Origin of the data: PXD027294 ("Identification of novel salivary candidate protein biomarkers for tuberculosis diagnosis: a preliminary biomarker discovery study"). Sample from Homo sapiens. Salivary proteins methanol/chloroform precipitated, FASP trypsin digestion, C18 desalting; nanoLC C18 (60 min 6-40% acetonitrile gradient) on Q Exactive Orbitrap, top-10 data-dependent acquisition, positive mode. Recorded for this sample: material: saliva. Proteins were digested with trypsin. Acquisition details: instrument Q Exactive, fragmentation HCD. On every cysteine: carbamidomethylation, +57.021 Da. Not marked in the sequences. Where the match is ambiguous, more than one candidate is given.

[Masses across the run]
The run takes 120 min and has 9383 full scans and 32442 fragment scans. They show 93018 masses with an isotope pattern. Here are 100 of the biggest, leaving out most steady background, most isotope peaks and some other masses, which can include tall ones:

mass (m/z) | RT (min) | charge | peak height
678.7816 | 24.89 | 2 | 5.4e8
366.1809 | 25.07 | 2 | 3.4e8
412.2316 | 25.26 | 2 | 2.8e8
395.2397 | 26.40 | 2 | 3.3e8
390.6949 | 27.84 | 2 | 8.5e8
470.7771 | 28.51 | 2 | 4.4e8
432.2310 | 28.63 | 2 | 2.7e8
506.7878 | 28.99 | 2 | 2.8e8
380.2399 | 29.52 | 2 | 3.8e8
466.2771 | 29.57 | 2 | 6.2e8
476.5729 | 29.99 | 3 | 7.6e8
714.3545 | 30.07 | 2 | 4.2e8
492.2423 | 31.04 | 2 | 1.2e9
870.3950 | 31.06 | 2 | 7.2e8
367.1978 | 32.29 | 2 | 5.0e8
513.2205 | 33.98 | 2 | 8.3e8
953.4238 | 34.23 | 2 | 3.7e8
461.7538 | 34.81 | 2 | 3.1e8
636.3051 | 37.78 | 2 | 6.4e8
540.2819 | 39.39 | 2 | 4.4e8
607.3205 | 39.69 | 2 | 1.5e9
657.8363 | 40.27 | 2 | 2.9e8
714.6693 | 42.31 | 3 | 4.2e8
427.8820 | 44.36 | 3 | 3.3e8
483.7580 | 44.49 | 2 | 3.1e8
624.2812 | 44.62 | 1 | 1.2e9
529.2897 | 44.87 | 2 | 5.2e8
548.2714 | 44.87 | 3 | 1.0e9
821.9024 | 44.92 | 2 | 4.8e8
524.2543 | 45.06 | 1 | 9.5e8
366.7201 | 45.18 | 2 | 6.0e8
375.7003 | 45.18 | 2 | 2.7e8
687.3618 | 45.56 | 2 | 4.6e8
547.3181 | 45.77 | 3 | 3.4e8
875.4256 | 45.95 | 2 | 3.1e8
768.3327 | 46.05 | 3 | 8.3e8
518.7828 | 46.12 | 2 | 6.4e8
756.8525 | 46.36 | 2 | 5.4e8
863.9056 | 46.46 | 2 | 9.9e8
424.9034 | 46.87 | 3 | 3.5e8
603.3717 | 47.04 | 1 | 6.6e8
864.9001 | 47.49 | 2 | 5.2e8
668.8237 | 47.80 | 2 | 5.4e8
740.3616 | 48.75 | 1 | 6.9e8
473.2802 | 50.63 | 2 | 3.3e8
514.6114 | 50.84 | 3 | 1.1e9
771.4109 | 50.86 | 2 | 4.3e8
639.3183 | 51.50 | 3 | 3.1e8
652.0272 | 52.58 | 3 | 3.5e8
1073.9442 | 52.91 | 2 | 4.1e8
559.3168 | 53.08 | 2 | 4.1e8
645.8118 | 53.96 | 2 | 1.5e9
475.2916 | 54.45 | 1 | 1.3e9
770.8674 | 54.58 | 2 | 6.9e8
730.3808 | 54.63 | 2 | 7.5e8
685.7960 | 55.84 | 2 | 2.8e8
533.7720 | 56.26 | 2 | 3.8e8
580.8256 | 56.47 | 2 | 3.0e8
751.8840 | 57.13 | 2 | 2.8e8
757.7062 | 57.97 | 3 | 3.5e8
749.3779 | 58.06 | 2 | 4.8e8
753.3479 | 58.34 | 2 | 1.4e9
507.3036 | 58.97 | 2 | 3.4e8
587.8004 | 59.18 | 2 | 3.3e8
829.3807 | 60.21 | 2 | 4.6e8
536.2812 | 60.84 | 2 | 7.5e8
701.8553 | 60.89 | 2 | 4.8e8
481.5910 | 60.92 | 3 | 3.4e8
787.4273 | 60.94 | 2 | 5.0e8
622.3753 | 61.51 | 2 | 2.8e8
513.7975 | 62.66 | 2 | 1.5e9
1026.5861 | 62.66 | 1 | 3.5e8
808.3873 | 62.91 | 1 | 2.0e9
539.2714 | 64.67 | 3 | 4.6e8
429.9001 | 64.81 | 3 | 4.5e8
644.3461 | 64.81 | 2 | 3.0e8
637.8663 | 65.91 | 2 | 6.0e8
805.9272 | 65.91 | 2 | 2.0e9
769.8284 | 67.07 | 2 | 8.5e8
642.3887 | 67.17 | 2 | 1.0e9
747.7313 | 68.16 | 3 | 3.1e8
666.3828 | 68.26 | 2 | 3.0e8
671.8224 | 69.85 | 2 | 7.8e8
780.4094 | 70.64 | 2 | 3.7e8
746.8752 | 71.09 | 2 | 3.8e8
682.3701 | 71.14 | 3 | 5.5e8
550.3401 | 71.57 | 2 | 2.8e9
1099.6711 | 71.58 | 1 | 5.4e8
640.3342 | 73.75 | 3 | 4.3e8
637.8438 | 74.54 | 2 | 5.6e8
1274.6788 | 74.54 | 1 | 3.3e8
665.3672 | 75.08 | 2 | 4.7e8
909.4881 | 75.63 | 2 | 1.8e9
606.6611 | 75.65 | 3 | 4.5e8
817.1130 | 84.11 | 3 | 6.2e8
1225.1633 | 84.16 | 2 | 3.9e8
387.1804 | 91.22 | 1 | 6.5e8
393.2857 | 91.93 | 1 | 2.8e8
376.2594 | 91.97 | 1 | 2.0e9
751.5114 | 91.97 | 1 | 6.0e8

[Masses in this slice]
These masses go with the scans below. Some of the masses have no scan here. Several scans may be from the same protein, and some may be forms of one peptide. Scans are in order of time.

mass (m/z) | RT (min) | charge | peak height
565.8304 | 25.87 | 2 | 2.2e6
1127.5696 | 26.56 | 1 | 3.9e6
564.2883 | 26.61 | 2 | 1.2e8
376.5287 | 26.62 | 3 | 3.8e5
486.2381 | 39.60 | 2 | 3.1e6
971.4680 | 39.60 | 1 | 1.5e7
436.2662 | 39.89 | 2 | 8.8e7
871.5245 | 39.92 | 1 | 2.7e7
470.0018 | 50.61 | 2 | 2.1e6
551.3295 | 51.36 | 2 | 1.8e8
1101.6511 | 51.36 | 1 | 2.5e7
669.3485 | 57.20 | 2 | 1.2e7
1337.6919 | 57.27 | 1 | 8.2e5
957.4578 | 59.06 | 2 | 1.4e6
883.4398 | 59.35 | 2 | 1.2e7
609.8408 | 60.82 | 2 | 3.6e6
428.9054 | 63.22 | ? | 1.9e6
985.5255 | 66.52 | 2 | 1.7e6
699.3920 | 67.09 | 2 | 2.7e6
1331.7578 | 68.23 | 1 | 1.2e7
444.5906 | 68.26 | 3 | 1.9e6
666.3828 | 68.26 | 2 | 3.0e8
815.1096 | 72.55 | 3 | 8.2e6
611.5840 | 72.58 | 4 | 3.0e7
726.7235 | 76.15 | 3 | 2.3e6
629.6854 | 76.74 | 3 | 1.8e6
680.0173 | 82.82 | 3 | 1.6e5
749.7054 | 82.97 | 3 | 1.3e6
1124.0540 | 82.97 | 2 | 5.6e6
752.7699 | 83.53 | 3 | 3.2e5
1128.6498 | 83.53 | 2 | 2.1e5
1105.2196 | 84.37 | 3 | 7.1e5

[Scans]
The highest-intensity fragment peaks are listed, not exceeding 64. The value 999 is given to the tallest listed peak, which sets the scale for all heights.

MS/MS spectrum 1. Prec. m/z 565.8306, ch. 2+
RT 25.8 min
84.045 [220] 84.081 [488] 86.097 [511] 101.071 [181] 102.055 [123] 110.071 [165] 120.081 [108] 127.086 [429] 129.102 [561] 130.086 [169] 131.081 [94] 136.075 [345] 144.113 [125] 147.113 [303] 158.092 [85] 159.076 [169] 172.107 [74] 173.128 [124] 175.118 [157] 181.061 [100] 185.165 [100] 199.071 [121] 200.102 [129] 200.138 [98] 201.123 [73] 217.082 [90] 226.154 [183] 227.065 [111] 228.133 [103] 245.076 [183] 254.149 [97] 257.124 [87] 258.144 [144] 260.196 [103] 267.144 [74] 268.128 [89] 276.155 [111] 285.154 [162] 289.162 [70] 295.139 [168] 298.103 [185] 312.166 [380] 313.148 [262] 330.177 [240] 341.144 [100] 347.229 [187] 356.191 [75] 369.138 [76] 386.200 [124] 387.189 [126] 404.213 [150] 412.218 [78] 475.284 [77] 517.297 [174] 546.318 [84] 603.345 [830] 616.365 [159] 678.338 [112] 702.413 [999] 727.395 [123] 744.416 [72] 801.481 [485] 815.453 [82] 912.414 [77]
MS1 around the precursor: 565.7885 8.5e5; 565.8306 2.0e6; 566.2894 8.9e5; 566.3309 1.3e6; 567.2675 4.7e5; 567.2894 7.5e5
Explained peaks: {"y1 +K": 147.113, "y2 +L": 260.196, "y3 +S": 347.229, "y4 +Q": 475.284, "y5 +A": 546.318, "y6 +G": 603.345, "y7 +V": 702.413, "y8 +V": 801.481, "b2 +GT": 159.076, "b3 +K(+43.01)": 330.177, "y1-H2O": 129.102, "y1-NH3": 130.086, "b3-H2O": 312.166, "b3-NH3": 313.148, "b4-NH3": 412.218, "a2": 131.081, "AQ-CO internal": 172.107, "SL-CO internal": 173.128, "AQ internal": 200.102, "SL internal": 201.123, "VGA internal": 228.133, "GAQ internal": 257.124, "VGAQ internal": 356.191, "imm(Q-NH3)": 84.045, "imm(K-NH3)": 84.081, "imm(L/I)": 86.097, "imm(Q)": 101.071}
Peptide: GTK(+43.01)VVGAQSLK, 90%
Source protein: 6-phosphogluconate dehydrogenase, decarboxylating (PGD, P52209)

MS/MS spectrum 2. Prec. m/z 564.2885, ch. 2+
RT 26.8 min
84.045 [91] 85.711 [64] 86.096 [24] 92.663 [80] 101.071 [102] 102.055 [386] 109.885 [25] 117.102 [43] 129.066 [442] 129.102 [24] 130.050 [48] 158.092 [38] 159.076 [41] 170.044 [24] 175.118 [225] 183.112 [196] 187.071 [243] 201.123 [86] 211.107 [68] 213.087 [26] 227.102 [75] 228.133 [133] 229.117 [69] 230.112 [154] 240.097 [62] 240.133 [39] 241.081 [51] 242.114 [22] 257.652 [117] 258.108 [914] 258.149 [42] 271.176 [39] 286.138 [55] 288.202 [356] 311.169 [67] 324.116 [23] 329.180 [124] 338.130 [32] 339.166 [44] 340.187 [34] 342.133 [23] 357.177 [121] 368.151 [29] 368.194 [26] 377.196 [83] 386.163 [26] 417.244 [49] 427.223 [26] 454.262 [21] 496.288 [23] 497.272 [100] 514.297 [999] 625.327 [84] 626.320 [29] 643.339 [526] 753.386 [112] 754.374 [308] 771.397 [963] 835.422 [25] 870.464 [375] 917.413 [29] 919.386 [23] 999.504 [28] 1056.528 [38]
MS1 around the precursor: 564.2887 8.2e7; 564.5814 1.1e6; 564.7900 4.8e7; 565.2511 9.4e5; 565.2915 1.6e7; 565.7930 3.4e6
Explained peaks: {"y1 +R": 175.118, "y2 +L": 288.202, "y3 +E": 417.244, "y4 +P": 514.297, "y5 +E": 643.339, "y6 +Q": 771.397, "y7 +V": 870.464, "y8 +E": 999.504, "y9 +G": 1056.528, "b2 +AG": 129.066, "b3 +E": 258.108, "b4 +V": 357.177, "y1-NH3": 158.092, "y2-NH3": 271.176, "y4-H2O": 496.288, "y4-NH3": 497.272, "y5-H2O": 625.327, "y6-H2O": 753.386, "y6-NH3": 754.374, "y6-H2O^2": 377.196, "y7-NH3^2": 427.223, "b3-H2O": 240.097, "b4-H2O": 339.166, "a2": 101.071, "a3": 230.112, "a4": 329.180, "GE-CO internal": 159.076, "GE internal": 187.071, "EV-CO internal": 201.123, "EV-H2O internal": 211.107, "EP internal": 227.102, "VQ internal": 228.133, "EV internal": 229.117, "GEV internal": 286.138, "PEL internal": 340.187, "imm(E-H2O)": 84.045, "imm(L/I)": 86.096, "imm(E)": 102.055}
Peptide: AGEVQEPELR, 99%
Source protein: Zinc-alpha-2-glycoprotein (AZGP1, P25311)

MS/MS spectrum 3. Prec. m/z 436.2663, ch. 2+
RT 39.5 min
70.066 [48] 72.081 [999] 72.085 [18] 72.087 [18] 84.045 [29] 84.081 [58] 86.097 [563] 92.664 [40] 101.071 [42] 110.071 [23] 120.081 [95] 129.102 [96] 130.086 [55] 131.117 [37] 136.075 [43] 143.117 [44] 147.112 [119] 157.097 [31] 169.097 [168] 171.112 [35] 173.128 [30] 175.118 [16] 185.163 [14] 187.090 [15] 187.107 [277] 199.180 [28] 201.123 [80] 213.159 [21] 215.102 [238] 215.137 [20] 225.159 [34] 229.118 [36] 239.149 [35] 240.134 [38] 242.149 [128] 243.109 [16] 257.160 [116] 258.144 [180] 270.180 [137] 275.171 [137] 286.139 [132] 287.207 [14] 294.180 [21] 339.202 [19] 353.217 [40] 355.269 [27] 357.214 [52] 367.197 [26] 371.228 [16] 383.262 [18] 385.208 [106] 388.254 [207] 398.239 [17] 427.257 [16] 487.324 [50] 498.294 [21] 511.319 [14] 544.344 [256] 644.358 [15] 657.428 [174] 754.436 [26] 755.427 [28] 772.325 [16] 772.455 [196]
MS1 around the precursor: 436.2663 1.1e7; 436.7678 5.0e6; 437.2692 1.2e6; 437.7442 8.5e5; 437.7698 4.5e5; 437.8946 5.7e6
Explained peaks: {"y1 +K": 147.112, "y2 +Q": 275.171, "y3 +L": 388.254, "y4 +V": 487.324, "y5 +G": 544.344, "y6 +L": 657.428, "y7 +D": 772.455, "b2 +VD": 215.102, "b4 +LG": 385.208, "y1-H2O": 129.102, "y1-NH3": 130.086, "y2-H2O": 257.160, "y2-NH3": 258.144, "y3-NH3": 371.228, "y7-NH3": 755.427, "b4-H2O": 367.197, "a2": 187.107, "a4": 357.214, "parent-H2O^2": 427.257, "LG-CO internal": 143.117, "GV internal": 157.097, "LG internal": 171.112, "VL-CO internal": 185.163, "DL-CO internal": 201.123, "VL internal": 213.159, "DL internal": 229.118, "LQ internal": 242.149, "LGV internal": 270.180, "DLG internal": 286.139, "LGVL internal": 383.262, "GVLQ internal": 398.239, "imm(V)": 72.081, "imm(Q-NH3)": 84.045, "imm(K-NH3)": 84.081, "imm(L/I)": 86.097, "imm(Q)": 101.071}
Peptide: VDLGVLQK, 99%
Source protein: BPI fold-containing family A member 2 (BPIFA2, Q96DR5)

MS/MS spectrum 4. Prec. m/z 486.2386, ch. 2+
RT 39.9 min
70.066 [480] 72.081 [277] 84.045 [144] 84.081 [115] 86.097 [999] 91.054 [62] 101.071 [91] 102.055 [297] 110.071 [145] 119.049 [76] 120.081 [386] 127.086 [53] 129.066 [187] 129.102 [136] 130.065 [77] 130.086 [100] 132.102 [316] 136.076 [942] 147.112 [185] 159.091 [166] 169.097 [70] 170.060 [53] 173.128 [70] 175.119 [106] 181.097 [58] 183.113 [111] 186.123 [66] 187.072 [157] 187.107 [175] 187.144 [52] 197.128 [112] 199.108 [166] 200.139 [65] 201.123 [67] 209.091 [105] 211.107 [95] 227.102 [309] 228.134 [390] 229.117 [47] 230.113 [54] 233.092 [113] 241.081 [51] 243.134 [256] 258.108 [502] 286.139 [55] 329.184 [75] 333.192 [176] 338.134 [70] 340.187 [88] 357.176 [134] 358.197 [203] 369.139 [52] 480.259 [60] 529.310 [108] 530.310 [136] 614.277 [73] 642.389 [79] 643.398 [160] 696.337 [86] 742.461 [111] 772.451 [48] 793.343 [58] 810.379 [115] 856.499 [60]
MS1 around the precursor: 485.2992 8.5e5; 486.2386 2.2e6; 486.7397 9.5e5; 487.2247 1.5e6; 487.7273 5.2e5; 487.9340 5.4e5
Against scan 2, the neutral mass is about 156.10 Da lighter. Shared peaks include scan 2's b2, b3 and b4. Moved by the same mass: scan 2's y2 to 132.102 (y1 here), y4 to 358.197 (y3 here).
Explained peaks: {"y1 +L": 132.102, "y3 +PE": 358.197, "b2 +AG": 129.066, "b3 +E": 258.108, "b4 +V": 357.176, "b6 +QE": 614.277, "y2-H2O": 243.134, "y3-H2O": 340.187, "a2": 101.071, "a3": 230.113, "a4": 329.184, "GEV internal": 286.139, "imm(P)": 70.066, "imm(V)": 72.081, "imm(E-H2O)": 84.045, "imm(L/I)": 86.097, "imm(E)": 102.055}
Peptide: AGEVQEPEL, 98%
Source protein: Zinc-alpha-2-glycoprotein (AZGP1, P25311)

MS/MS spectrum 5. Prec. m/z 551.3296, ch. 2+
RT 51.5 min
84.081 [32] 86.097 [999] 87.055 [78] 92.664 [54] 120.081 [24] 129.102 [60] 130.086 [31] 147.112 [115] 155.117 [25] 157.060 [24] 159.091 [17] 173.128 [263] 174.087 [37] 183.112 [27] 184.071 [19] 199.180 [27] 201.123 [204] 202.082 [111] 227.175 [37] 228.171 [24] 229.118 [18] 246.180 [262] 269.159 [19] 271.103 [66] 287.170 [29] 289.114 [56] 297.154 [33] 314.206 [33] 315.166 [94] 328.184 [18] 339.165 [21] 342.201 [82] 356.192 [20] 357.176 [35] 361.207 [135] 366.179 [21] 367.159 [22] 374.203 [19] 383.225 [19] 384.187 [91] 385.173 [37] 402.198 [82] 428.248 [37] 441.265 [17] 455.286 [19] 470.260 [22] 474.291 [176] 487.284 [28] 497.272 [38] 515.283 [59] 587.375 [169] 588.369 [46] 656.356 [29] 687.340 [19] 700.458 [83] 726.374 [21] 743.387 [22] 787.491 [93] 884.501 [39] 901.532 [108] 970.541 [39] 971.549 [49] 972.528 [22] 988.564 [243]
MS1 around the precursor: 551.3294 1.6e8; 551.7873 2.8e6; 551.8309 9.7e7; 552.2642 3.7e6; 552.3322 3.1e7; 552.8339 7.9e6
Explained peaks: {"y1 +K": 147.112, "y2 +V": 246.180, "y3 +D": 361.207, "y4 +L": 474.291, "y5 +I": 587.375, "y6 +L": 700.458, "y7 +S": 787.491, "y8 +N": 901.532, "y9 +S": 988.564, "b2 +IS": 201.123, "b3 +N": 315.166, "b4 +S": 402.198, "b5 +L": 515.283, "y1-H2O": 129.102, "y1-NH3": 130.086, "y2-H2O": 228.171, "y8-NH3": 884.501, "b2-H2O": 183.112, "b3-H2O": 297.154, "b4-H2O": 384.187, "b4-NH3": 385.173, "b5-H2O": 497.272, "a2": 173.128, "a3": 287.170, "a4": 374.203, "a5": 487.284, "SN-CO internal": 174.087, "SN-H2O internal": 184.071, "LI-CO internal": 199.180, "SN internal": 202.082, "LI internal": 227.175, "LD internal": 229.118, "SNS-H2O internal": 271.103, "SNS internal": 289.114, "SLI internal": 314.206, "LDV internal": 328.184, "ILD internal": 342.201, "NSLI internal": 428.248, "LILD internal": 455.286, "imm(K-NH3)": 84.081, "imm(L/I)": 86.097, "imm(N)": 87.055}
Peptide: ISNSLILDVK, 99%
Source protein: BPI fold-containing family A member 2 (BPIFA2, Q96DR5)

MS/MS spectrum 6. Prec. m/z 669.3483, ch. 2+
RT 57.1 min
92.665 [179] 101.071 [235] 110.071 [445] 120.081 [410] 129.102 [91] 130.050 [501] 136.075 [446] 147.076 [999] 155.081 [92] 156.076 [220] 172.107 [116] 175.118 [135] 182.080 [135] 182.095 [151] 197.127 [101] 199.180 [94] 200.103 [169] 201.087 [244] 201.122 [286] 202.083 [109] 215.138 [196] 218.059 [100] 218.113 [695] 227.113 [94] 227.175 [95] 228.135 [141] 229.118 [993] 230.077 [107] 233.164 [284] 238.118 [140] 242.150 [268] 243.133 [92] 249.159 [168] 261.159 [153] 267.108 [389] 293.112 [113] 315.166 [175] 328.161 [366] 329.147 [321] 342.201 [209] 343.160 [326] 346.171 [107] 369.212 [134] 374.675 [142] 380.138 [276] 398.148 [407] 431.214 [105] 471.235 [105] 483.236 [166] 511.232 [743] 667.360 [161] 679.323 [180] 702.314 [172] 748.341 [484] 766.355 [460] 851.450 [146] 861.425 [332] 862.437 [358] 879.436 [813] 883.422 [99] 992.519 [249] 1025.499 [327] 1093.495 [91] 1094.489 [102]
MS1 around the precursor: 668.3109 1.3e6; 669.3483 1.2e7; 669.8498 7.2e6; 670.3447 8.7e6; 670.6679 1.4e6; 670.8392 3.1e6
Explained peaks: {"y1 +Q": 147.076, "y2 +A": 218.113, "y3 +Q": 346.171, "b2 +HE": 267.108, "b3 +M": 398.148, "b4 +L": 511.232, "b6 +PA": 679.323, "b7 +S": 766.355, "b8 +L": 879.436, "b9 +I": 992.519, "y1-NH3": 130.050, "y2-H2O": 200.103, "y2-NH3": 201.087, "y3-H2O": 328.161, "y3-NH3": 329.147, "b3-H2O": 380.138, "b7-H2O": 748.341, "b7-H2O^2": 374.675, "b8-H2O": 861.425, "b8-H2O^2": 431.214, "a4": 483.236, "LI-CO internal": 199.180, "SL internal": 201.122, "LI internal": 227.175, "IQ internal": 242.150, "LPAS internal": 369.212, "imm(Q)": 101.071, "imm(H)": 110.071}
Peptide: HEMLPASLIQAQ, 99%
Source protein: 6-phosphogluconate dehydrogenase, decarboxylating (PGD, P52209)

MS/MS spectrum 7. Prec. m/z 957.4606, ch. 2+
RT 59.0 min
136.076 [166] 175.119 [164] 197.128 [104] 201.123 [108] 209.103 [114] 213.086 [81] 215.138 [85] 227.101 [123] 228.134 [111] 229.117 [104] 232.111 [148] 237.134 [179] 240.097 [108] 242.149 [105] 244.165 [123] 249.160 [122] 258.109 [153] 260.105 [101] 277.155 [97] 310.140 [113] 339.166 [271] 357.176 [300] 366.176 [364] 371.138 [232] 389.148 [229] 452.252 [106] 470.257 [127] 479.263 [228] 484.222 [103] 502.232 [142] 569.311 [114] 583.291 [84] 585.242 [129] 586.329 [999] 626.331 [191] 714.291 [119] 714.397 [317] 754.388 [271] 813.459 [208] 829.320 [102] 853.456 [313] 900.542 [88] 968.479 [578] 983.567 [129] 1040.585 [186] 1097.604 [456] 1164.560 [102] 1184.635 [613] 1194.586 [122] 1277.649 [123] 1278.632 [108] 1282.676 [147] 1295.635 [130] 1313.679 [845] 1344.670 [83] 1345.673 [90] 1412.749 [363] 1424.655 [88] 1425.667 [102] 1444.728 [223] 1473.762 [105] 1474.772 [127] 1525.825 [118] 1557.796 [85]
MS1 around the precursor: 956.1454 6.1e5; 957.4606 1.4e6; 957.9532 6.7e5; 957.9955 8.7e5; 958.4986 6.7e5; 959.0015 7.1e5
Explained peaks: {"b2 +VH": 237.134, "b3 +E": 366.176, "b4 +I": 479.263, "b5 +F": 626.331, "b6 +Q": 754.388, "b7 +V": 853.456, "b8 +D": 968.479, "b10 +PE": 1194.586, "b11 +T": 1295.635, "b12 +E": 1424.655, "y2-H2O": 215.138, "PETEQE internal": 714.291, "b12 M+1": 1425.667}
Peptide: VHEIFQVDPETEQEIT, 99%
Source protein: Envoplakin (EVPL, Q92817)

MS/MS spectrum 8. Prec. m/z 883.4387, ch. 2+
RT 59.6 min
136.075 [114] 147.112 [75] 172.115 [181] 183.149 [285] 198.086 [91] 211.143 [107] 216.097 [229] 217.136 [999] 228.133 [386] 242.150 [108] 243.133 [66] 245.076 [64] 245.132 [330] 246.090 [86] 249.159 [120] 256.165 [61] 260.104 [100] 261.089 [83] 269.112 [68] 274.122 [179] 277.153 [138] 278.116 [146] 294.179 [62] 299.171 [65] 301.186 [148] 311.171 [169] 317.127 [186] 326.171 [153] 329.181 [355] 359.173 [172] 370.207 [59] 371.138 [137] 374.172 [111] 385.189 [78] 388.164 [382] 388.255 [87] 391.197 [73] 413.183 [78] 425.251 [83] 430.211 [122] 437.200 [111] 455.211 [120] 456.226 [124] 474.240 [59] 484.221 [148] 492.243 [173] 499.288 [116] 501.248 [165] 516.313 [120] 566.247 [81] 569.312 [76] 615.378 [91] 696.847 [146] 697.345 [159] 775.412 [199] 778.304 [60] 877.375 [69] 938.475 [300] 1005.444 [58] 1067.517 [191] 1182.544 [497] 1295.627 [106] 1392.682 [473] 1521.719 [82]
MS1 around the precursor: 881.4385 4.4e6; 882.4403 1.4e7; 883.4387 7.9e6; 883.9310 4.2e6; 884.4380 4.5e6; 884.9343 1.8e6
Explained peaks: {"y1 +K": 147.112, "y3 +QL": 388.255, "y4 +Q": 516.313, "y5 +V": 615.378, "y6 +C": 775.412, "y7 +Y": 938.475, "y8 +E": 1067.517, "y9 +D": 1182.544, "y10 +I": 1295.627, "y11 +P": 1392.682, "y11^2": 696.847, "y12 +E": 1521.719, "b2 +MI": 245.132, "b3 +E": 374.172, "y4-NH3": 499.288, "a2": 217.136, "PID internal": 326.171, "QQL internal": 370.207, "CVQ internal": 388.164, "EPID internal": 455.211, "PIDEYC internal": 778.304, "imm(Y)": 136.075, "y11^2 M+1": 697.345}
Peptide: MIEPIDEYCVQQLK, 90%
Source protein: Heat shock protein HSP 90-alpha (HSP90AA1, P07900)

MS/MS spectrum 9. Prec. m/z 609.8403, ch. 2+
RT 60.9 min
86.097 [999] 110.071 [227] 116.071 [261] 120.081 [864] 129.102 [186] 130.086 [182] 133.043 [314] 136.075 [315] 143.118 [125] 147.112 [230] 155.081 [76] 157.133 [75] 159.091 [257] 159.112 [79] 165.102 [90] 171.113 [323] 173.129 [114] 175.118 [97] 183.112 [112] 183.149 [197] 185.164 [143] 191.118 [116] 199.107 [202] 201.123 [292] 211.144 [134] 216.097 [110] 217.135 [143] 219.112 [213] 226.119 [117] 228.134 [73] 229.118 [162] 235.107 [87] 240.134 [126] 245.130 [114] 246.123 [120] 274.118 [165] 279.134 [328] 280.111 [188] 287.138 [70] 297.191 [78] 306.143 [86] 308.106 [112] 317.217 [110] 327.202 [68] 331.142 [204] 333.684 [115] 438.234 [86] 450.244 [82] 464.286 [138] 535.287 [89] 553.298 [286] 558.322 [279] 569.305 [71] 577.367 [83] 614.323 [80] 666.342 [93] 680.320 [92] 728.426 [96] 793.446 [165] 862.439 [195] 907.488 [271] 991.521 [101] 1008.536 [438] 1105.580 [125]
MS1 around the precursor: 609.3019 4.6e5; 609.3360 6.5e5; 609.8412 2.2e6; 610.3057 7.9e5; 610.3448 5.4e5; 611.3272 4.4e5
Explained peaks: {"y1 +K": 147.112, "y3 +GL": 317.217, "y4 +F": 464.286, "y5 +I": 577.367, "y7 +TD": 793.446, "y8 +N": 907.488, "y9 +T": 1008.536, "y10 +P": 1105.580, "y10^2": 553.298, "b2 +LP": 211.144, "y1-H2O": 129.102, "y1-NH3": 130.086, "a2": 183.149, "imm(L/I)": 86.097, "imm(F)": 120.081}
Peptide: LPTNTDIFGLK, 99%
Source protein: BPI fold-containing family A member 2 (BPIFA2, Q96DR5)

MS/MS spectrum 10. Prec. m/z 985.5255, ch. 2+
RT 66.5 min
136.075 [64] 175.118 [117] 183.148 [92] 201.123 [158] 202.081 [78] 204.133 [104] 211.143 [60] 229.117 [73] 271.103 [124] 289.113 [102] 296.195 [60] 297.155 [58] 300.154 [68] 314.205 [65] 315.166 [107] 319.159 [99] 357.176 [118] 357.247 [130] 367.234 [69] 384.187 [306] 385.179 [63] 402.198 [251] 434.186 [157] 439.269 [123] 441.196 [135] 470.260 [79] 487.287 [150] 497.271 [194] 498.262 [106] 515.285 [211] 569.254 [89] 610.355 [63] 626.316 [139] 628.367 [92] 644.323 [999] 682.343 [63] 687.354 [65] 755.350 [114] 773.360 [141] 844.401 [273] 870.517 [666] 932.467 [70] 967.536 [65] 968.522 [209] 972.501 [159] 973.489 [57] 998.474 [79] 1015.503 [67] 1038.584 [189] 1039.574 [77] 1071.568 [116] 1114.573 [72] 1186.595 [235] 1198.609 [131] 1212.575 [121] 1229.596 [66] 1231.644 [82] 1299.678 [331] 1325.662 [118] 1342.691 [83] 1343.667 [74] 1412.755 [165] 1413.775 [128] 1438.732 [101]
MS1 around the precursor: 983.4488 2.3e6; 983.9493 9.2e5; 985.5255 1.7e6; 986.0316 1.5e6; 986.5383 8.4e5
Against scan 5, the neutral mass is about 868.39 Da heavier. Recurring here: scan 5's b2, b3, b4 and b5. Shifted by that mass: scan 5's y1 to 1015.503 (y9 here), y2 to 1114.573 (y10 here), y3 to 1229.596 (y11 here), y4 to 1342.691 (y12 here).
Explained peaks: {"y2 +GK": 204.133, "y3 +D": 319.159, "y4 +D": 434.186, "y6 +PI": 644.323, "y7 +E": 773.360, "y8 +A": 844.401, "y9 +K(+43.01)": 1015.503, "y10 +V": 1114.573, "y11 +D": 1229.596, "y12 +L": 1342.691, "b2 +IS": 201.123, "b3 +N": 315.166, "b4 +S": 402.198, "b5 +L": 515.285, "b6 +I": 628.367, "y6-H2O": 626.316, "y7-H2O": 755.350, "y9-NH3": 998.474, "y11-NH3": 1212.575, "y12-NH3": 1325.662, "y13-NH3": 1438.732, "b3-H2O": 297.155, "b4-H2O": 384.187, "b5-H2O": 497.271, "b5-NH3": 498.262, "b6-H2O": 610.355, "a5": 487.287, "PI-CO internal": 183.148, "SN internal": 202.081, "PI internal": 211.143, "LD internal": 229.117, "SNS-H2O internal": 271.103, "SNS internal": 289.113, "SLI-H2O internal": 296.195, "SLI internal": 314.205, "PIDD internal": 441.196}
Peptide: ISNSLILDVK(+43.01)AEPIDDGK, 90%
Source protein: BPI fold-containing family A member 2 (BPIFA2, Q96DR5)

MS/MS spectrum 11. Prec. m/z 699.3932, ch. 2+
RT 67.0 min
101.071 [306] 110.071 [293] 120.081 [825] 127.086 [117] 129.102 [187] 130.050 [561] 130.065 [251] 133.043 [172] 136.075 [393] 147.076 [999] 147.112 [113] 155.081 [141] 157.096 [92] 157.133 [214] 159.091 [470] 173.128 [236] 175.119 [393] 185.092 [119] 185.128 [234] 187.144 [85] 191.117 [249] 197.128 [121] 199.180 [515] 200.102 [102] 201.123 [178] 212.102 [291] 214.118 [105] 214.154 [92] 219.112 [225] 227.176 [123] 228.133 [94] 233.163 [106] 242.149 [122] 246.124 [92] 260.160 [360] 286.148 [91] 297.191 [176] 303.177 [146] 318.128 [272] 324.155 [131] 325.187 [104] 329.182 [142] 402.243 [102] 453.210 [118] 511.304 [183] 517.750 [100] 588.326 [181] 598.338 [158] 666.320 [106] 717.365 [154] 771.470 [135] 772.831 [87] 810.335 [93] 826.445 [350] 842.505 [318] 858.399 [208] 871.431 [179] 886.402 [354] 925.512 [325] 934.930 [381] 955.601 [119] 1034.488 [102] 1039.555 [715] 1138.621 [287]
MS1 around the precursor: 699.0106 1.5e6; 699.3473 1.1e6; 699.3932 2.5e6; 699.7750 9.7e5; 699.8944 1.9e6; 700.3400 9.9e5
Explained peaks: {"y1 +Q": 147.076, "y2 +I": 260.160, "b4": 511.304, "b5 +S": 598.338, "b7 +LD": 826.445, "b8 +V": 925.512, "b9 +N": 1039.555, "b10 +V": 1138.621, "y1-NH3": 130.050, "y2-H2O": 242.149, "a2": 233.163, "HSLD internal": 453.210, "imm(Q)": 101.071, "imm(H)": 110.071, "imm(F)": 120.081}
Peptide: IFIHSLDVNVIQ, 98%
Source protein: BPI fold-containing family A member 2 (BPIFA2, Q96DR5)

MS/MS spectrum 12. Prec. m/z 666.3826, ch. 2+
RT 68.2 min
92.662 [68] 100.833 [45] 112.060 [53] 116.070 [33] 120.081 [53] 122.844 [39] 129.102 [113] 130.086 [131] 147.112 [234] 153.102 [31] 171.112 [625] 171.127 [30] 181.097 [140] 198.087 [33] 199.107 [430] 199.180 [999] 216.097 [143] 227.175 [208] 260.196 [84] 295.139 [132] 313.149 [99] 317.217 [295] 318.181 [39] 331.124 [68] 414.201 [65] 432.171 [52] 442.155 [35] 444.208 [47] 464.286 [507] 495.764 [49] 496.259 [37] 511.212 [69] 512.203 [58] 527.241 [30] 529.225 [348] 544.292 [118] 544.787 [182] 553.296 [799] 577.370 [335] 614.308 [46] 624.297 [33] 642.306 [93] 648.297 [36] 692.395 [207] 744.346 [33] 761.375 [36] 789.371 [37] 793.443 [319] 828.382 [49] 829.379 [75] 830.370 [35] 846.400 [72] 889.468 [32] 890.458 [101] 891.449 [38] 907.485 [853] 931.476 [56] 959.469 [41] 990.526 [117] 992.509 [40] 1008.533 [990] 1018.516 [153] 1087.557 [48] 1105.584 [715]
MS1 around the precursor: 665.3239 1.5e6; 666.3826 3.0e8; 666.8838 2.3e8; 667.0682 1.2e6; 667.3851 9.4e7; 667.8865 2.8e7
Compared with scan 9, the neutral mass is about 113.08 Da heavier. Recurring here: scan 9's y3, y4, y5, y7, y8, y9, y10 and y10^2.
Explained peaks: {"y1 +K": 147.112, "y2 +L": 260.196, "y3 +G": 317.217, "y4 +F": 464.286, "y5 +I": 577.370, "y6 +D": 692.395, "y7 +T": 793.443, "y8 +N": 907.485, "y9 +T": 1008.533, "y10 +P": 1105.584, "y10^2": 553.296, "b2 +LL": 227.175, "y1-H2O": 129.102, "y1-NH3": 130.086, "y8-H2O": 889.468, "y8-NH3": 890.458, "y9-H2O": 990.526, "y9-H2O^2": 495.764, "y9-NH3^2": 496.259, "y10-H2O^2": 544.292, "y10-NH3^2": 544.787, "a2": 199.180, "GL internal": 171.112, "PT-H2O internal": 181.097, "TN-H2O internal": 198.087, "PT internal": 199.107, "TN internal": 216.097, "PTN-H2O internal": 295.139, "PTN internal": 313.149, "IFG internal": 318.181, "NTD internal": 331.124, "TNTD internal": 432.171, "NTDI internal": 444.208, "PTNTD internal": 529.225, "PTNTDI internal": 642.306, "imm(F)": 120.081}
Peptide: LLPTNTDIFGLK, 99%
Source protein: BPI fold-containing family A member 2 (BPIFA2, Q96DR5)

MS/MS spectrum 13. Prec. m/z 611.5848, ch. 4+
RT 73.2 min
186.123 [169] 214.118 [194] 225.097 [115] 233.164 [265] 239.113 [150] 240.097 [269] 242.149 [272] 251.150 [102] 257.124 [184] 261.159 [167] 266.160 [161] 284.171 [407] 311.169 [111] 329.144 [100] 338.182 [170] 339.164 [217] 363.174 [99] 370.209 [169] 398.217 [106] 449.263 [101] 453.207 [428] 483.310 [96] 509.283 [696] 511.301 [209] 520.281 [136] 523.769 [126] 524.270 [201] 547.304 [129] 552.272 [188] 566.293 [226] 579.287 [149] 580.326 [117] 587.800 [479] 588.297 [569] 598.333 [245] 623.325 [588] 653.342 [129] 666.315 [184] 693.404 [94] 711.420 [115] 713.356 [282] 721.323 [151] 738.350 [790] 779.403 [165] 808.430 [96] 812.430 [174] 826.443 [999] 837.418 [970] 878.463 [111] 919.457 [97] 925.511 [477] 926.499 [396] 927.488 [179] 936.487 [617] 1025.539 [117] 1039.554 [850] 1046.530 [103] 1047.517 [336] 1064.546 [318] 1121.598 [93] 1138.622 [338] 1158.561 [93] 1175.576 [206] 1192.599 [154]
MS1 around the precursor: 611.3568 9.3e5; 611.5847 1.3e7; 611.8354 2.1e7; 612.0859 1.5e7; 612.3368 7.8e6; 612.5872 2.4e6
Relative to scan 11, this peptide measures about 1045.54 Da heavier. Shared peaks include that scan's b4, b5, b7, b8, b9 and b10. Moved by the same mass: scan 11's y1 to 1192.599 (y10 here).
Explained peaks: {"y2 +HK": 284.171, "y4 +PQ": 509.283, "y5 +N": 623.325, "y6 +D": 738.350, "y7 +V": 837.418, "y8 +V": 936.487, "y9 +Q": 1064.546, "y10 +Q": 1192.599, "y11^2 +I": 653.342, "b2 +IF": 261.159, "b4 +IH": 511.301, "b5 +S": 598.333, "b6 +L": 711.420, "b7 +D": 826.443, "b8 +V": 925.511, "b9 +N": 1039.554, "b9^2": 520.281, "b10 +V": 1138.622, "y2-H2O": 266.160, "y6-NH3": 721.323, "y8-NH3": 919.457, "y9-H2O": 1046.530, "y9-NH3": 1047.517, "y9-H2O^2": 523.769, "y10-NH3": 1175.576, "y10-H2O^2": 587.800, "y10-NH3^2": 588.297, "b5-H2O": 580.326, "b6-H2O": 693.404, "b7-H2O": 808.430, "b10-NH3": 1121.598, "a2": 233.164, "a4": 483.310, "VN-CO internal": 186.123, "VN internal": 214.118, "HS internal": 225.097, "IQ internal": 242.149, "IH internal": 251.150, "QQ internal": 257.124, "DVN internal": 329.144, "IHS internal": 338.182, "PQH internal": 363.174, "IQQ internal": 370.209, "FIH internal": 398.217, "HSLD internal": 453.207}
Peptide: IFIHSLDVNVIQQVVDNPQHK, 99%
Source protein: BPI fold-containing family A member 2 (BPIFA2, Q96DR5)

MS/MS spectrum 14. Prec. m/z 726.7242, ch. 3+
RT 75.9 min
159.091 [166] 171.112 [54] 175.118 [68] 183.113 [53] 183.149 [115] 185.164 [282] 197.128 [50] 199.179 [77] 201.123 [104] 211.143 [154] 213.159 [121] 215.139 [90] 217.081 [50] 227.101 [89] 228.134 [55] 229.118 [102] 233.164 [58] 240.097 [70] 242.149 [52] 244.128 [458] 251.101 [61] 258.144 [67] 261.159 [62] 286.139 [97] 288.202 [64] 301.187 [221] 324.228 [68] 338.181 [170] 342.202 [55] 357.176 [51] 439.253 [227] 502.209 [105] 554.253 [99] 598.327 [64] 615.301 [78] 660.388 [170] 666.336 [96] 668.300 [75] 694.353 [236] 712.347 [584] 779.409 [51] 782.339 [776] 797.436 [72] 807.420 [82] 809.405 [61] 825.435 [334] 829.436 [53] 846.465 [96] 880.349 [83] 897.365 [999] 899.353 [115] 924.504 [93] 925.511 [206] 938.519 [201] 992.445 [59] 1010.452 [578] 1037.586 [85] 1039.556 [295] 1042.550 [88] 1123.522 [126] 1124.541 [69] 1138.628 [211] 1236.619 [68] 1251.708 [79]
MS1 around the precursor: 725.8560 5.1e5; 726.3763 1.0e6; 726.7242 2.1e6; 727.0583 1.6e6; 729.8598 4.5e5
Against scan 13, the neutral mass is about 265.16 Da lighter. Recurring here: that scan's b2, b5, b8, b9 and b10. Moved by the same mass: that scan's y4 to 244.128 (y2 here).
Explained peaks: {"y2 +PQ": 244.128, "b2 +IF": 261.159, "b5 +IHS": 598.327, "b8 +LDV": 925.511, "b9 +N": 1039.556, "b10 +V": 1138.628, "b11 +I": 1251.708, "y2-NH3": 227.101, "y5-H2O": 554.253, "y11-NH3": 1236.619, "a2": 233.164}
Peptide: IFIHSLDVNVIQQVVDNPQ, 90%
Source protein: BPI fold-containing family A member 2 (BPIFA2, Q96DR5)

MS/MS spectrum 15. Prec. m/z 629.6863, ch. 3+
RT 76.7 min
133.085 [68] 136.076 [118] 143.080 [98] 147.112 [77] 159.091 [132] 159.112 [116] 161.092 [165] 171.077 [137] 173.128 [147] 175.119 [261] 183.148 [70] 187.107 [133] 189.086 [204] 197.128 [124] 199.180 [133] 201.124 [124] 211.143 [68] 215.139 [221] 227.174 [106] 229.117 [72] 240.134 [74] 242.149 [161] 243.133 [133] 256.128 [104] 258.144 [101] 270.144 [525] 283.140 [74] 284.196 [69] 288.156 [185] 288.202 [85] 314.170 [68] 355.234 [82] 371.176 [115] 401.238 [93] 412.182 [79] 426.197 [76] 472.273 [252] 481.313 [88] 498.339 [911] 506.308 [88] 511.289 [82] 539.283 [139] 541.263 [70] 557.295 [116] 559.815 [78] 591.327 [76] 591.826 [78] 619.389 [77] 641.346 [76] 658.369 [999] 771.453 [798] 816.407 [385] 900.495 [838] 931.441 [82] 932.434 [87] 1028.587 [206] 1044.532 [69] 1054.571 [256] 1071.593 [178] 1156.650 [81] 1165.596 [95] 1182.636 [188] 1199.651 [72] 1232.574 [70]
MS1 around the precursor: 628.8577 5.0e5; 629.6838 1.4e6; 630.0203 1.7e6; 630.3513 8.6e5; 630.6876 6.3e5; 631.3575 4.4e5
Explained peaks: {"y1 +R": 175.119, "y2 +I": 288.202, "y4 +PL": 498.339, "y5 +C": 658.369, "y6 +I": 771.453, "y7 +E": 900.495, "y8 +K(+43.01)": 1071.593, "y9 +Q": 1199.651, "b2 +ST": 189.086, "b3 +V": 288.156, "y4-NH3": 481.313, "y5-NH3": 641.346, "y8-NH3": 1054.571, "y9-NH3": 1182.636, "y9-H2O^2": 591.327, "b2-H2O": 171.077, "b3-H2O": 270.144, "b6-H2O": 557.295, "a2": 161.092, "VS-CO internal": 159.112, "TV-CO internal": 173.128, "PL-CO internal": 183.148, "VS internal": 187.107, "LL-CO internal": 199.180, "TV internal": 201.124, "PL internal": 211.143, "EI-CO internal": 215.139, "LL internal": 227.174, "LQ internal": 242.149, "EI internal": 243.133, "LLQ internal": 355.234, "ICP internal": 371.176, "SSLL internal": 401.238, "y9-H2O^2 M+1": 591.826}
Peptide: STVSSLLQK(+43.01)EICPLIR, 90%
Source protein: BPI fold-containing family A member 2 (BPIFA2, Q96DR5)

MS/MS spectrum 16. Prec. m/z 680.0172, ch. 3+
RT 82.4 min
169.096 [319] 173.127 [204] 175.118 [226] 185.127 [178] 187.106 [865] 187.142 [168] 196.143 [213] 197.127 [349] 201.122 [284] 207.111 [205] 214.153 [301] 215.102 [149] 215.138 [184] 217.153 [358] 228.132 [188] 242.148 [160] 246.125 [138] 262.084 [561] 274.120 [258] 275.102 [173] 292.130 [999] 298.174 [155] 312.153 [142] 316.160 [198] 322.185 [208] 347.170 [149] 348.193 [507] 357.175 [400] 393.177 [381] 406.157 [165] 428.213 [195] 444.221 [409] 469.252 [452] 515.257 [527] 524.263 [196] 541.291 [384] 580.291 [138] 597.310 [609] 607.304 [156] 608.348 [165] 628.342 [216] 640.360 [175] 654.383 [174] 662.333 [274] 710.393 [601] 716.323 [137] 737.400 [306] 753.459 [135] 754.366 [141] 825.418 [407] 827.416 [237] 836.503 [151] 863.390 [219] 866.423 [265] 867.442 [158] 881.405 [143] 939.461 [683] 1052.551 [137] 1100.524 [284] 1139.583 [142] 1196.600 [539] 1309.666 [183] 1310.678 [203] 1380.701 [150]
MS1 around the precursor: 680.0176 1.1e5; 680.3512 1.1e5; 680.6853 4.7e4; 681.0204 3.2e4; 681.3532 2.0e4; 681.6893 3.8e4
Explained peaks: {"y1 +R": 175.118, "y2 +F": 322.185, "y3 +F": 469.252, "y4 +Q": 597.310, "y5 +L": 710.393, "y6 +D": 825.418, "y7 +N": 939.461, "y8 +L": 1052.551, "y9 +S": 1139.583, "y10 +G": 1196.600, "y11 +L": 1309.666, "y12 +A": 1380.701, "b2 +DV": 215.102, "b3 +P": 312.153, "y4-NH3": 580.291, "a2": 187.106, "ALG internal": 242.148, "AFQ internal": 347.170, "DLQ internal": 357.175, "PAFQ internal": 444.221, "PAFQA internal": 515.257, "PAFQAL internal": 628.342, "y11 M+1": 1310.678}
Peptide: DVPAFQALGSLNDLQFFR, 99%
Source protein: Zinc-alpha-2-glycoprotein (AZGP1, P25311)

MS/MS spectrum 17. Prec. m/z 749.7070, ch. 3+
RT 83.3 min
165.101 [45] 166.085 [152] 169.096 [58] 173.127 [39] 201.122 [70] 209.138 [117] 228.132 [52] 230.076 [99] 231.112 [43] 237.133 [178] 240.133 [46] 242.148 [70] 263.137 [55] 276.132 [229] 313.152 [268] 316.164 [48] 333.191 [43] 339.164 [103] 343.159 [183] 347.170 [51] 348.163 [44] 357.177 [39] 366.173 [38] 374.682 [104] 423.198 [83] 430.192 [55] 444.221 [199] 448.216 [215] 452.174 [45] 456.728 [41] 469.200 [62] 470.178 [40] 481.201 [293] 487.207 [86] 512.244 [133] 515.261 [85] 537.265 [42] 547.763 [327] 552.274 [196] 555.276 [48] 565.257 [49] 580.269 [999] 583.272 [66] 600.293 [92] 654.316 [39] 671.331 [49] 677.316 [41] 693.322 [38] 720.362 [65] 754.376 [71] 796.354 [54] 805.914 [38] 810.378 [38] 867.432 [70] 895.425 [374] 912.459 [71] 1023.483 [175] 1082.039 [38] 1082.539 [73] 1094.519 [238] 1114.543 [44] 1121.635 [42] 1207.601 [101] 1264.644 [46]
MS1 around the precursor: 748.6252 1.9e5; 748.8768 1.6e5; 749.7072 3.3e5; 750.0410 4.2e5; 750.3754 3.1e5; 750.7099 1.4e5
Explained peaks: {"y1 +F": 166.085, "y2 +F": 313.152, "b2 +HV": 237.133, "b3 +E": 366.173, "b4 +D": 481.201, "b5 +V": 580.269, "b6 +P": 677.316, "b6^2": 339.164, "b7^2 +A": 374.682, "b8 +F": 895.425, "b8^2": 448.216, "b9 +Q": 1023.483, "b9^2": 512.244, "b10 +A": 1094.519, "b10^2": 547.763, "b11 +L": 1207.601, "y3-H2O": 423.198, "y4-NH3": 537.265, "b3-H2O": 348.163, "a2": 209.138, "a5": 552.274, "a8": 867.432, "PA internal": 169.096, "SL-CO internal": 173.127, "SL internal": 201.122, "LN internal": 228.132, "ND internal": 230.076, "LQ internal": 242.148, "FQ internal": 276.132, "PAF internal": 316.164, "LND internal": 343.159, "AFQ internal": 347.170, "DLQ internal": 357.177, "SLND internal": 430.192, "PAFQ internal": 444.221, "PAFQA internal": 515.261}
Peptide: HVEDVPAFQALGSLNDLQFF, 99%
Source protein: Zinc-alpha-2-glycoprotein (AZGP1, P25311)

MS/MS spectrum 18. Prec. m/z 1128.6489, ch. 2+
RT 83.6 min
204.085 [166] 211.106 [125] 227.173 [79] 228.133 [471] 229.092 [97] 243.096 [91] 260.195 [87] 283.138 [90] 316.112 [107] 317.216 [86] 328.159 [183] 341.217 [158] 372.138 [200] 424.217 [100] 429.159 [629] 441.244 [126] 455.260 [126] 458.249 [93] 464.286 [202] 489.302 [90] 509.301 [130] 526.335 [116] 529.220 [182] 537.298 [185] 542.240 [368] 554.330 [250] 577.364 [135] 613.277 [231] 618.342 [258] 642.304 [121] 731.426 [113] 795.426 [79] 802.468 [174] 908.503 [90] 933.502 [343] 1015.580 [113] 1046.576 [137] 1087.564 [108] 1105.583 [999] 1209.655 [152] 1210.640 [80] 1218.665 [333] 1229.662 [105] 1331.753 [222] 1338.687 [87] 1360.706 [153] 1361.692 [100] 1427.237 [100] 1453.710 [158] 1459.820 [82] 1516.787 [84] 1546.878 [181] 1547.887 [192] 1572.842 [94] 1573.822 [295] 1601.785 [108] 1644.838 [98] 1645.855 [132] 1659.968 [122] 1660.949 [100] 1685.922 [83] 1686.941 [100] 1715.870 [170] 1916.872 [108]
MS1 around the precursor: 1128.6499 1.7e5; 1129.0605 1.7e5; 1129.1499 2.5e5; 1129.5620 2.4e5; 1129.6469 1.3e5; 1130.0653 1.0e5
Compared with scan 12, this peptide measures about 924.53 Da heavier. Shared peaks include scan 12's b2, y2, y3, y4, y5 and y10.
Explained peaks: {"y2 +LK": 260.195, "y3 +G": 317.216, "y4 +F": 464.286, "y5 +I": 577.364, "y10": 1105.583, "y11 +L": 1218.665, "y12 +L": 1331.753, "b2 +LL": 227.173, "b3 +N": 341.217, "b4 +N": 455.260, "b5 +V": 554.330, "y10-H2O": 1087.564, "y14-NH3": 1572.842, "y15-NH3": 1685.922, "b5-NH3": 537.298, "b8-NH3": 908.503, "b14-H2O": 1546.878, "b14-NH3": 1547.887, "b19-H2O^2": 1046.576, "a5": 526.335, "NNV internal": 328.159, "LNNV internal": 441.244, "PTNTD internal": 529.220, "PTNTDI internal": 642.304}
Peptide: LLNNVISK(+43.01)LLPTNTDIFGLK, 90%
Source protein: BPI fold-containing family A member 2 (BPIFA2, Q96DR5)

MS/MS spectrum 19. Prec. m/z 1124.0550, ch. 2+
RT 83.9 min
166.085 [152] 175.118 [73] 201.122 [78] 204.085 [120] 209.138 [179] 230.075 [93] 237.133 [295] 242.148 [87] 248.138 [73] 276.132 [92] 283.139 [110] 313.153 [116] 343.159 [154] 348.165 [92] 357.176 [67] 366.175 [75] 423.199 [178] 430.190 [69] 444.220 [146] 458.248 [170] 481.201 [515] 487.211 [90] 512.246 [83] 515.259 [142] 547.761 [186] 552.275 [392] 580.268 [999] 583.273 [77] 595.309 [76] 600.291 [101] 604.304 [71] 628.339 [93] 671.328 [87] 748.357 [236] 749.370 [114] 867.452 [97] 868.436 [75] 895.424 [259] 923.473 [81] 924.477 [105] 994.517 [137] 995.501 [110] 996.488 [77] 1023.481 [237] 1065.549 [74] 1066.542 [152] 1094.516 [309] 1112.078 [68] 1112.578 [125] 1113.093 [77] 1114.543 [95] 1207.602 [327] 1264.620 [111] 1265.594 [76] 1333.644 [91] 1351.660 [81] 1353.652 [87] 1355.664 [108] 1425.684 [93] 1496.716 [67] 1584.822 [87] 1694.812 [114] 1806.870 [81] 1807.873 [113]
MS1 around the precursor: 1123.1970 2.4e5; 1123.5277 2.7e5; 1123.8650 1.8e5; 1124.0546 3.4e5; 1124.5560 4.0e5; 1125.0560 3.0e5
The same neutral mass as scan 17, at another charge. Shared peaks include that scan's b5, b8, b9, b10, b10^2, b11, y1 and y2.
Explained peaks: {"y1 +F": 166.085, "y2 +F": 313.153, "b2 +HV": 237.133, "b3 +E": 366.175, "b4 +D": 481.201, "b5 +V": 580.268, "b7 +PA": 748.357, "b8 +F": 895.424, "b9 +Q": 1023.481, "b10 +A": 1094.516, "b10^2": 547.761, "b11 +L": 1207.602, "b11^2": 604.304, "b12 +G": 1264.620, "b13 +S": 1351.660, "y3-H2O": 423.199, "b3-H2O": 348.165, "b13-H2O": 1333.644, "a2": 209.138, "a5": 552.275, "SL internal": 201.122, "ND internal": 230.075, "LQ internal": 242.148, "FQ-CO internal": 248.138, "FQ internal": 276.132, "LND internal": 343.159, "DLQ internal": 357.176, "SLND internal": 430.190, "PAFQ internal": 444.220, "PAFQA internal": 515.259, "PAFQAL internal": 628.339}
Peptide: HVEDVPAFQALGSLNDLQFF, 99%
Source protein: Zinc-alpha-2-glycoprotein (AZGP1, P25311)

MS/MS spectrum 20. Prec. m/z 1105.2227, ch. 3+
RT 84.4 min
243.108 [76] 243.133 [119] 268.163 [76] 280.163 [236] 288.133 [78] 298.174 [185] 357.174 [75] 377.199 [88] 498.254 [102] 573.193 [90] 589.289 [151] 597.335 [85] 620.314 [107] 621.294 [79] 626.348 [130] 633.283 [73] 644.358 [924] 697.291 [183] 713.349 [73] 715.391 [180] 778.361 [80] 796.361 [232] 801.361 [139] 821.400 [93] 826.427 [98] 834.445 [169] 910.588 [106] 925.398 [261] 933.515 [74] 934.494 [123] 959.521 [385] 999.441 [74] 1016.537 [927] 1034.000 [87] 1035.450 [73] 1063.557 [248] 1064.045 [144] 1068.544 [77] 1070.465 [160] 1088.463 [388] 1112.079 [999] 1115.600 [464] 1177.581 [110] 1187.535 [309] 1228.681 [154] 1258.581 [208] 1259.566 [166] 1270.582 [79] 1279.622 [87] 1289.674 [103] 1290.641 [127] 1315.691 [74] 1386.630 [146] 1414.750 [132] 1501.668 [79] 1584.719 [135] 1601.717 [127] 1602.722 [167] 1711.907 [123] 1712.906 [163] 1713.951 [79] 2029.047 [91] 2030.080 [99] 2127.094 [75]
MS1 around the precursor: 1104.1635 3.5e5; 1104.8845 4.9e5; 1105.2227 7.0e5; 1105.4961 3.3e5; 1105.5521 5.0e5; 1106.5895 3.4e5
Explained peaks: {"y3 +TEK": 377.199, "y6 +PGI": 644.358, "y7 +A": 715.391, "y9 +PF": 959.521, "y10 +G": 1016.537, "y11 +V": 1115.600, "y12 +L": 1228.681, "y13 +W": 1414.750, "y16 +PVT": 1711.907, "y20^2": 1063.557, "b6": 697.291, "b7 +V": 796.361, "b8 +E": 925.398, "b9 +Y": 1088.463, "b10 +V": 1187.535, "b11 +A": 1258.581, "b12 +Q": 1386.630, "b14 +NT": 1601.717, "b14^2": 801.361, "b21^2": 1177.581, "y6-H2O": 626.348, "b7-H2O": 778.361, "b9-H2O": 1070.465, "b23-H2O^2": 1290.641, "QN internal": 243.108, "PGI internal": 268.163, "TPV-H2O internal": 280.163, "TW internal": 288.133, "TPV internal": 298.174, "PGITE internal": 498.254, "PVTWL internal": 597.335, "b14 M+1": 1602.722, "y16 M+1": 1712.906}
Peptide: EALDHMVEYVAQNTPVTWLVGPFAPGITEK via the M+1 peak, 70% / anything else, 30%
Source protein: Perilipin-3 (PLIN3, O60664), if the peptide is right

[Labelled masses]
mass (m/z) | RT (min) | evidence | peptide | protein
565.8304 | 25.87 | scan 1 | GTK(+43.01)VVGAQSLK | PGD
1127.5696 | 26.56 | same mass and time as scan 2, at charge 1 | AGEVQEPELR | AZGP1
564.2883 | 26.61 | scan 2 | AGEVQEPELR | AZGP1
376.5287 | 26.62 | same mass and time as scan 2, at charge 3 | AGEVQEPELR | AZGP1
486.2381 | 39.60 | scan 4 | AGEVQEPEL | AZGP1
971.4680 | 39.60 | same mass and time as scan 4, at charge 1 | AGEVQEPEL | AZGP1
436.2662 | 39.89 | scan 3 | VDLGVLQK | BPIFA2
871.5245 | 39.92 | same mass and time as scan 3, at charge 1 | VDLGVLQK | BPIFA2
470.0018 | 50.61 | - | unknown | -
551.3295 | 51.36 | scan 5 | ISNSLILDVK | BPIFA2
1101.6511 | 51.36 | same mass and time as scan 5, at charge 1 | ISNSLILDVK | BPIFA2
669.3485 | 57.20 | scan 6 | HEMLPASLIQAQ | PGD
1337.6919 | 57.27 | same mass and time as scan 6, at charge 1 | HEMLPASLIQAQ | PGD
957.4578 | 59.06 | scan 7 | VHEIFQVDPETEQEIT | EVPL
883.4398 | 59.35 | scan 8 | MIEPIDEYCVQQLK | HSP90AA1
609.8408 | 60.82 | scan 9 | LPTNTDIFGLK | BPIFA2
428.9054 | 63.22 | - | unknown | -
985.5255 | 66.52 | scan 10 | ISNSLILDVK(+43.01)AEPIDDGK | BPIFA2
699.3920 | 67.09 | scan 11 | IFIHSLDVNVIQ | BPIFA2
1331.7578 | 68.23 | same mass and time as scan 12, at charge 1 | LLPTNTDIFGLK | BPIFA2
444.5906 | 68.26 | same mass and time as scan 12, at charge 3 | LLPTNTDIFGLK | BPIFA2
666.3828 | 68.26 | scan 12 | LLPTNTDIFGLK | BPIFA2
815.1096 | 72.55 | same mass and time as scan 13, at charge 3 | IFIHSLDVNVIQQVVDNPQHK | BPIFA2
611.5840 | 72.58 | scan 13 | IFIHSLDVNVIQQVVDNPQHK | BPIFA2
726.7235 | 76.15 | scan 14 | IFIHSLDVNVIQQVVDNPQ | BPIFA2
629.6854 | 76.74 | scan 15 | STVSSLLQK(+43.01)EICPLIR | BPIFA2
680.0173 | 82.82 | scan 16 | DVPAFQALGSLNDLQFFR | AZGP1
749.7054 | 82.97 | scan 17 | HVEDVPAFQALGSLNDLQFF | AZGP1
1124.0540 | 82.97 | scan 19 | HVEDVPAFQALGSLNDLQFF | AZGP1
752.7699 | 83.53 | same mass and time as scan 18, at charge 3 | LLNNVISK(+43.01)LLPTNTDIFGLK | BPIFA2
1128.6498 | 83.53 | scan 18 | LLNNVISK(+43.01)LLPTNTDIFGLK | BPIFA2
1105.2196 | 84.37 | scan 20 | EALDHMVEYVAQNTPVTWLVGPFAPGITEK via the M+1 peak (uncertain) | PLIN3, if the peptide is right

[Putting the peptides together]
- Scans 1 and 6: 2 peptides of 6-phosphogluconate dehydrogenase, decarboxylating (PGD, P52209). These scans cover residues 49-59 and 435-446 of its 483 residues.
- Scans 2, 4, 16, 17 and 19: 4 peptides of Zinc-alpha-2-glycoprotein (AZGP1, P25311). These scans cover residues 40-60 and 242-251 of its 298 residues.
- Scans 3, 5, 9, 10, 11, 12, 13, 14, 15 and 18: 10 peptides of BPI fold-containing family A member 2 (BPIFA2, Q96DR5). These scans cover residues 60-67, 84-121 and 206-242 of its 249 residues.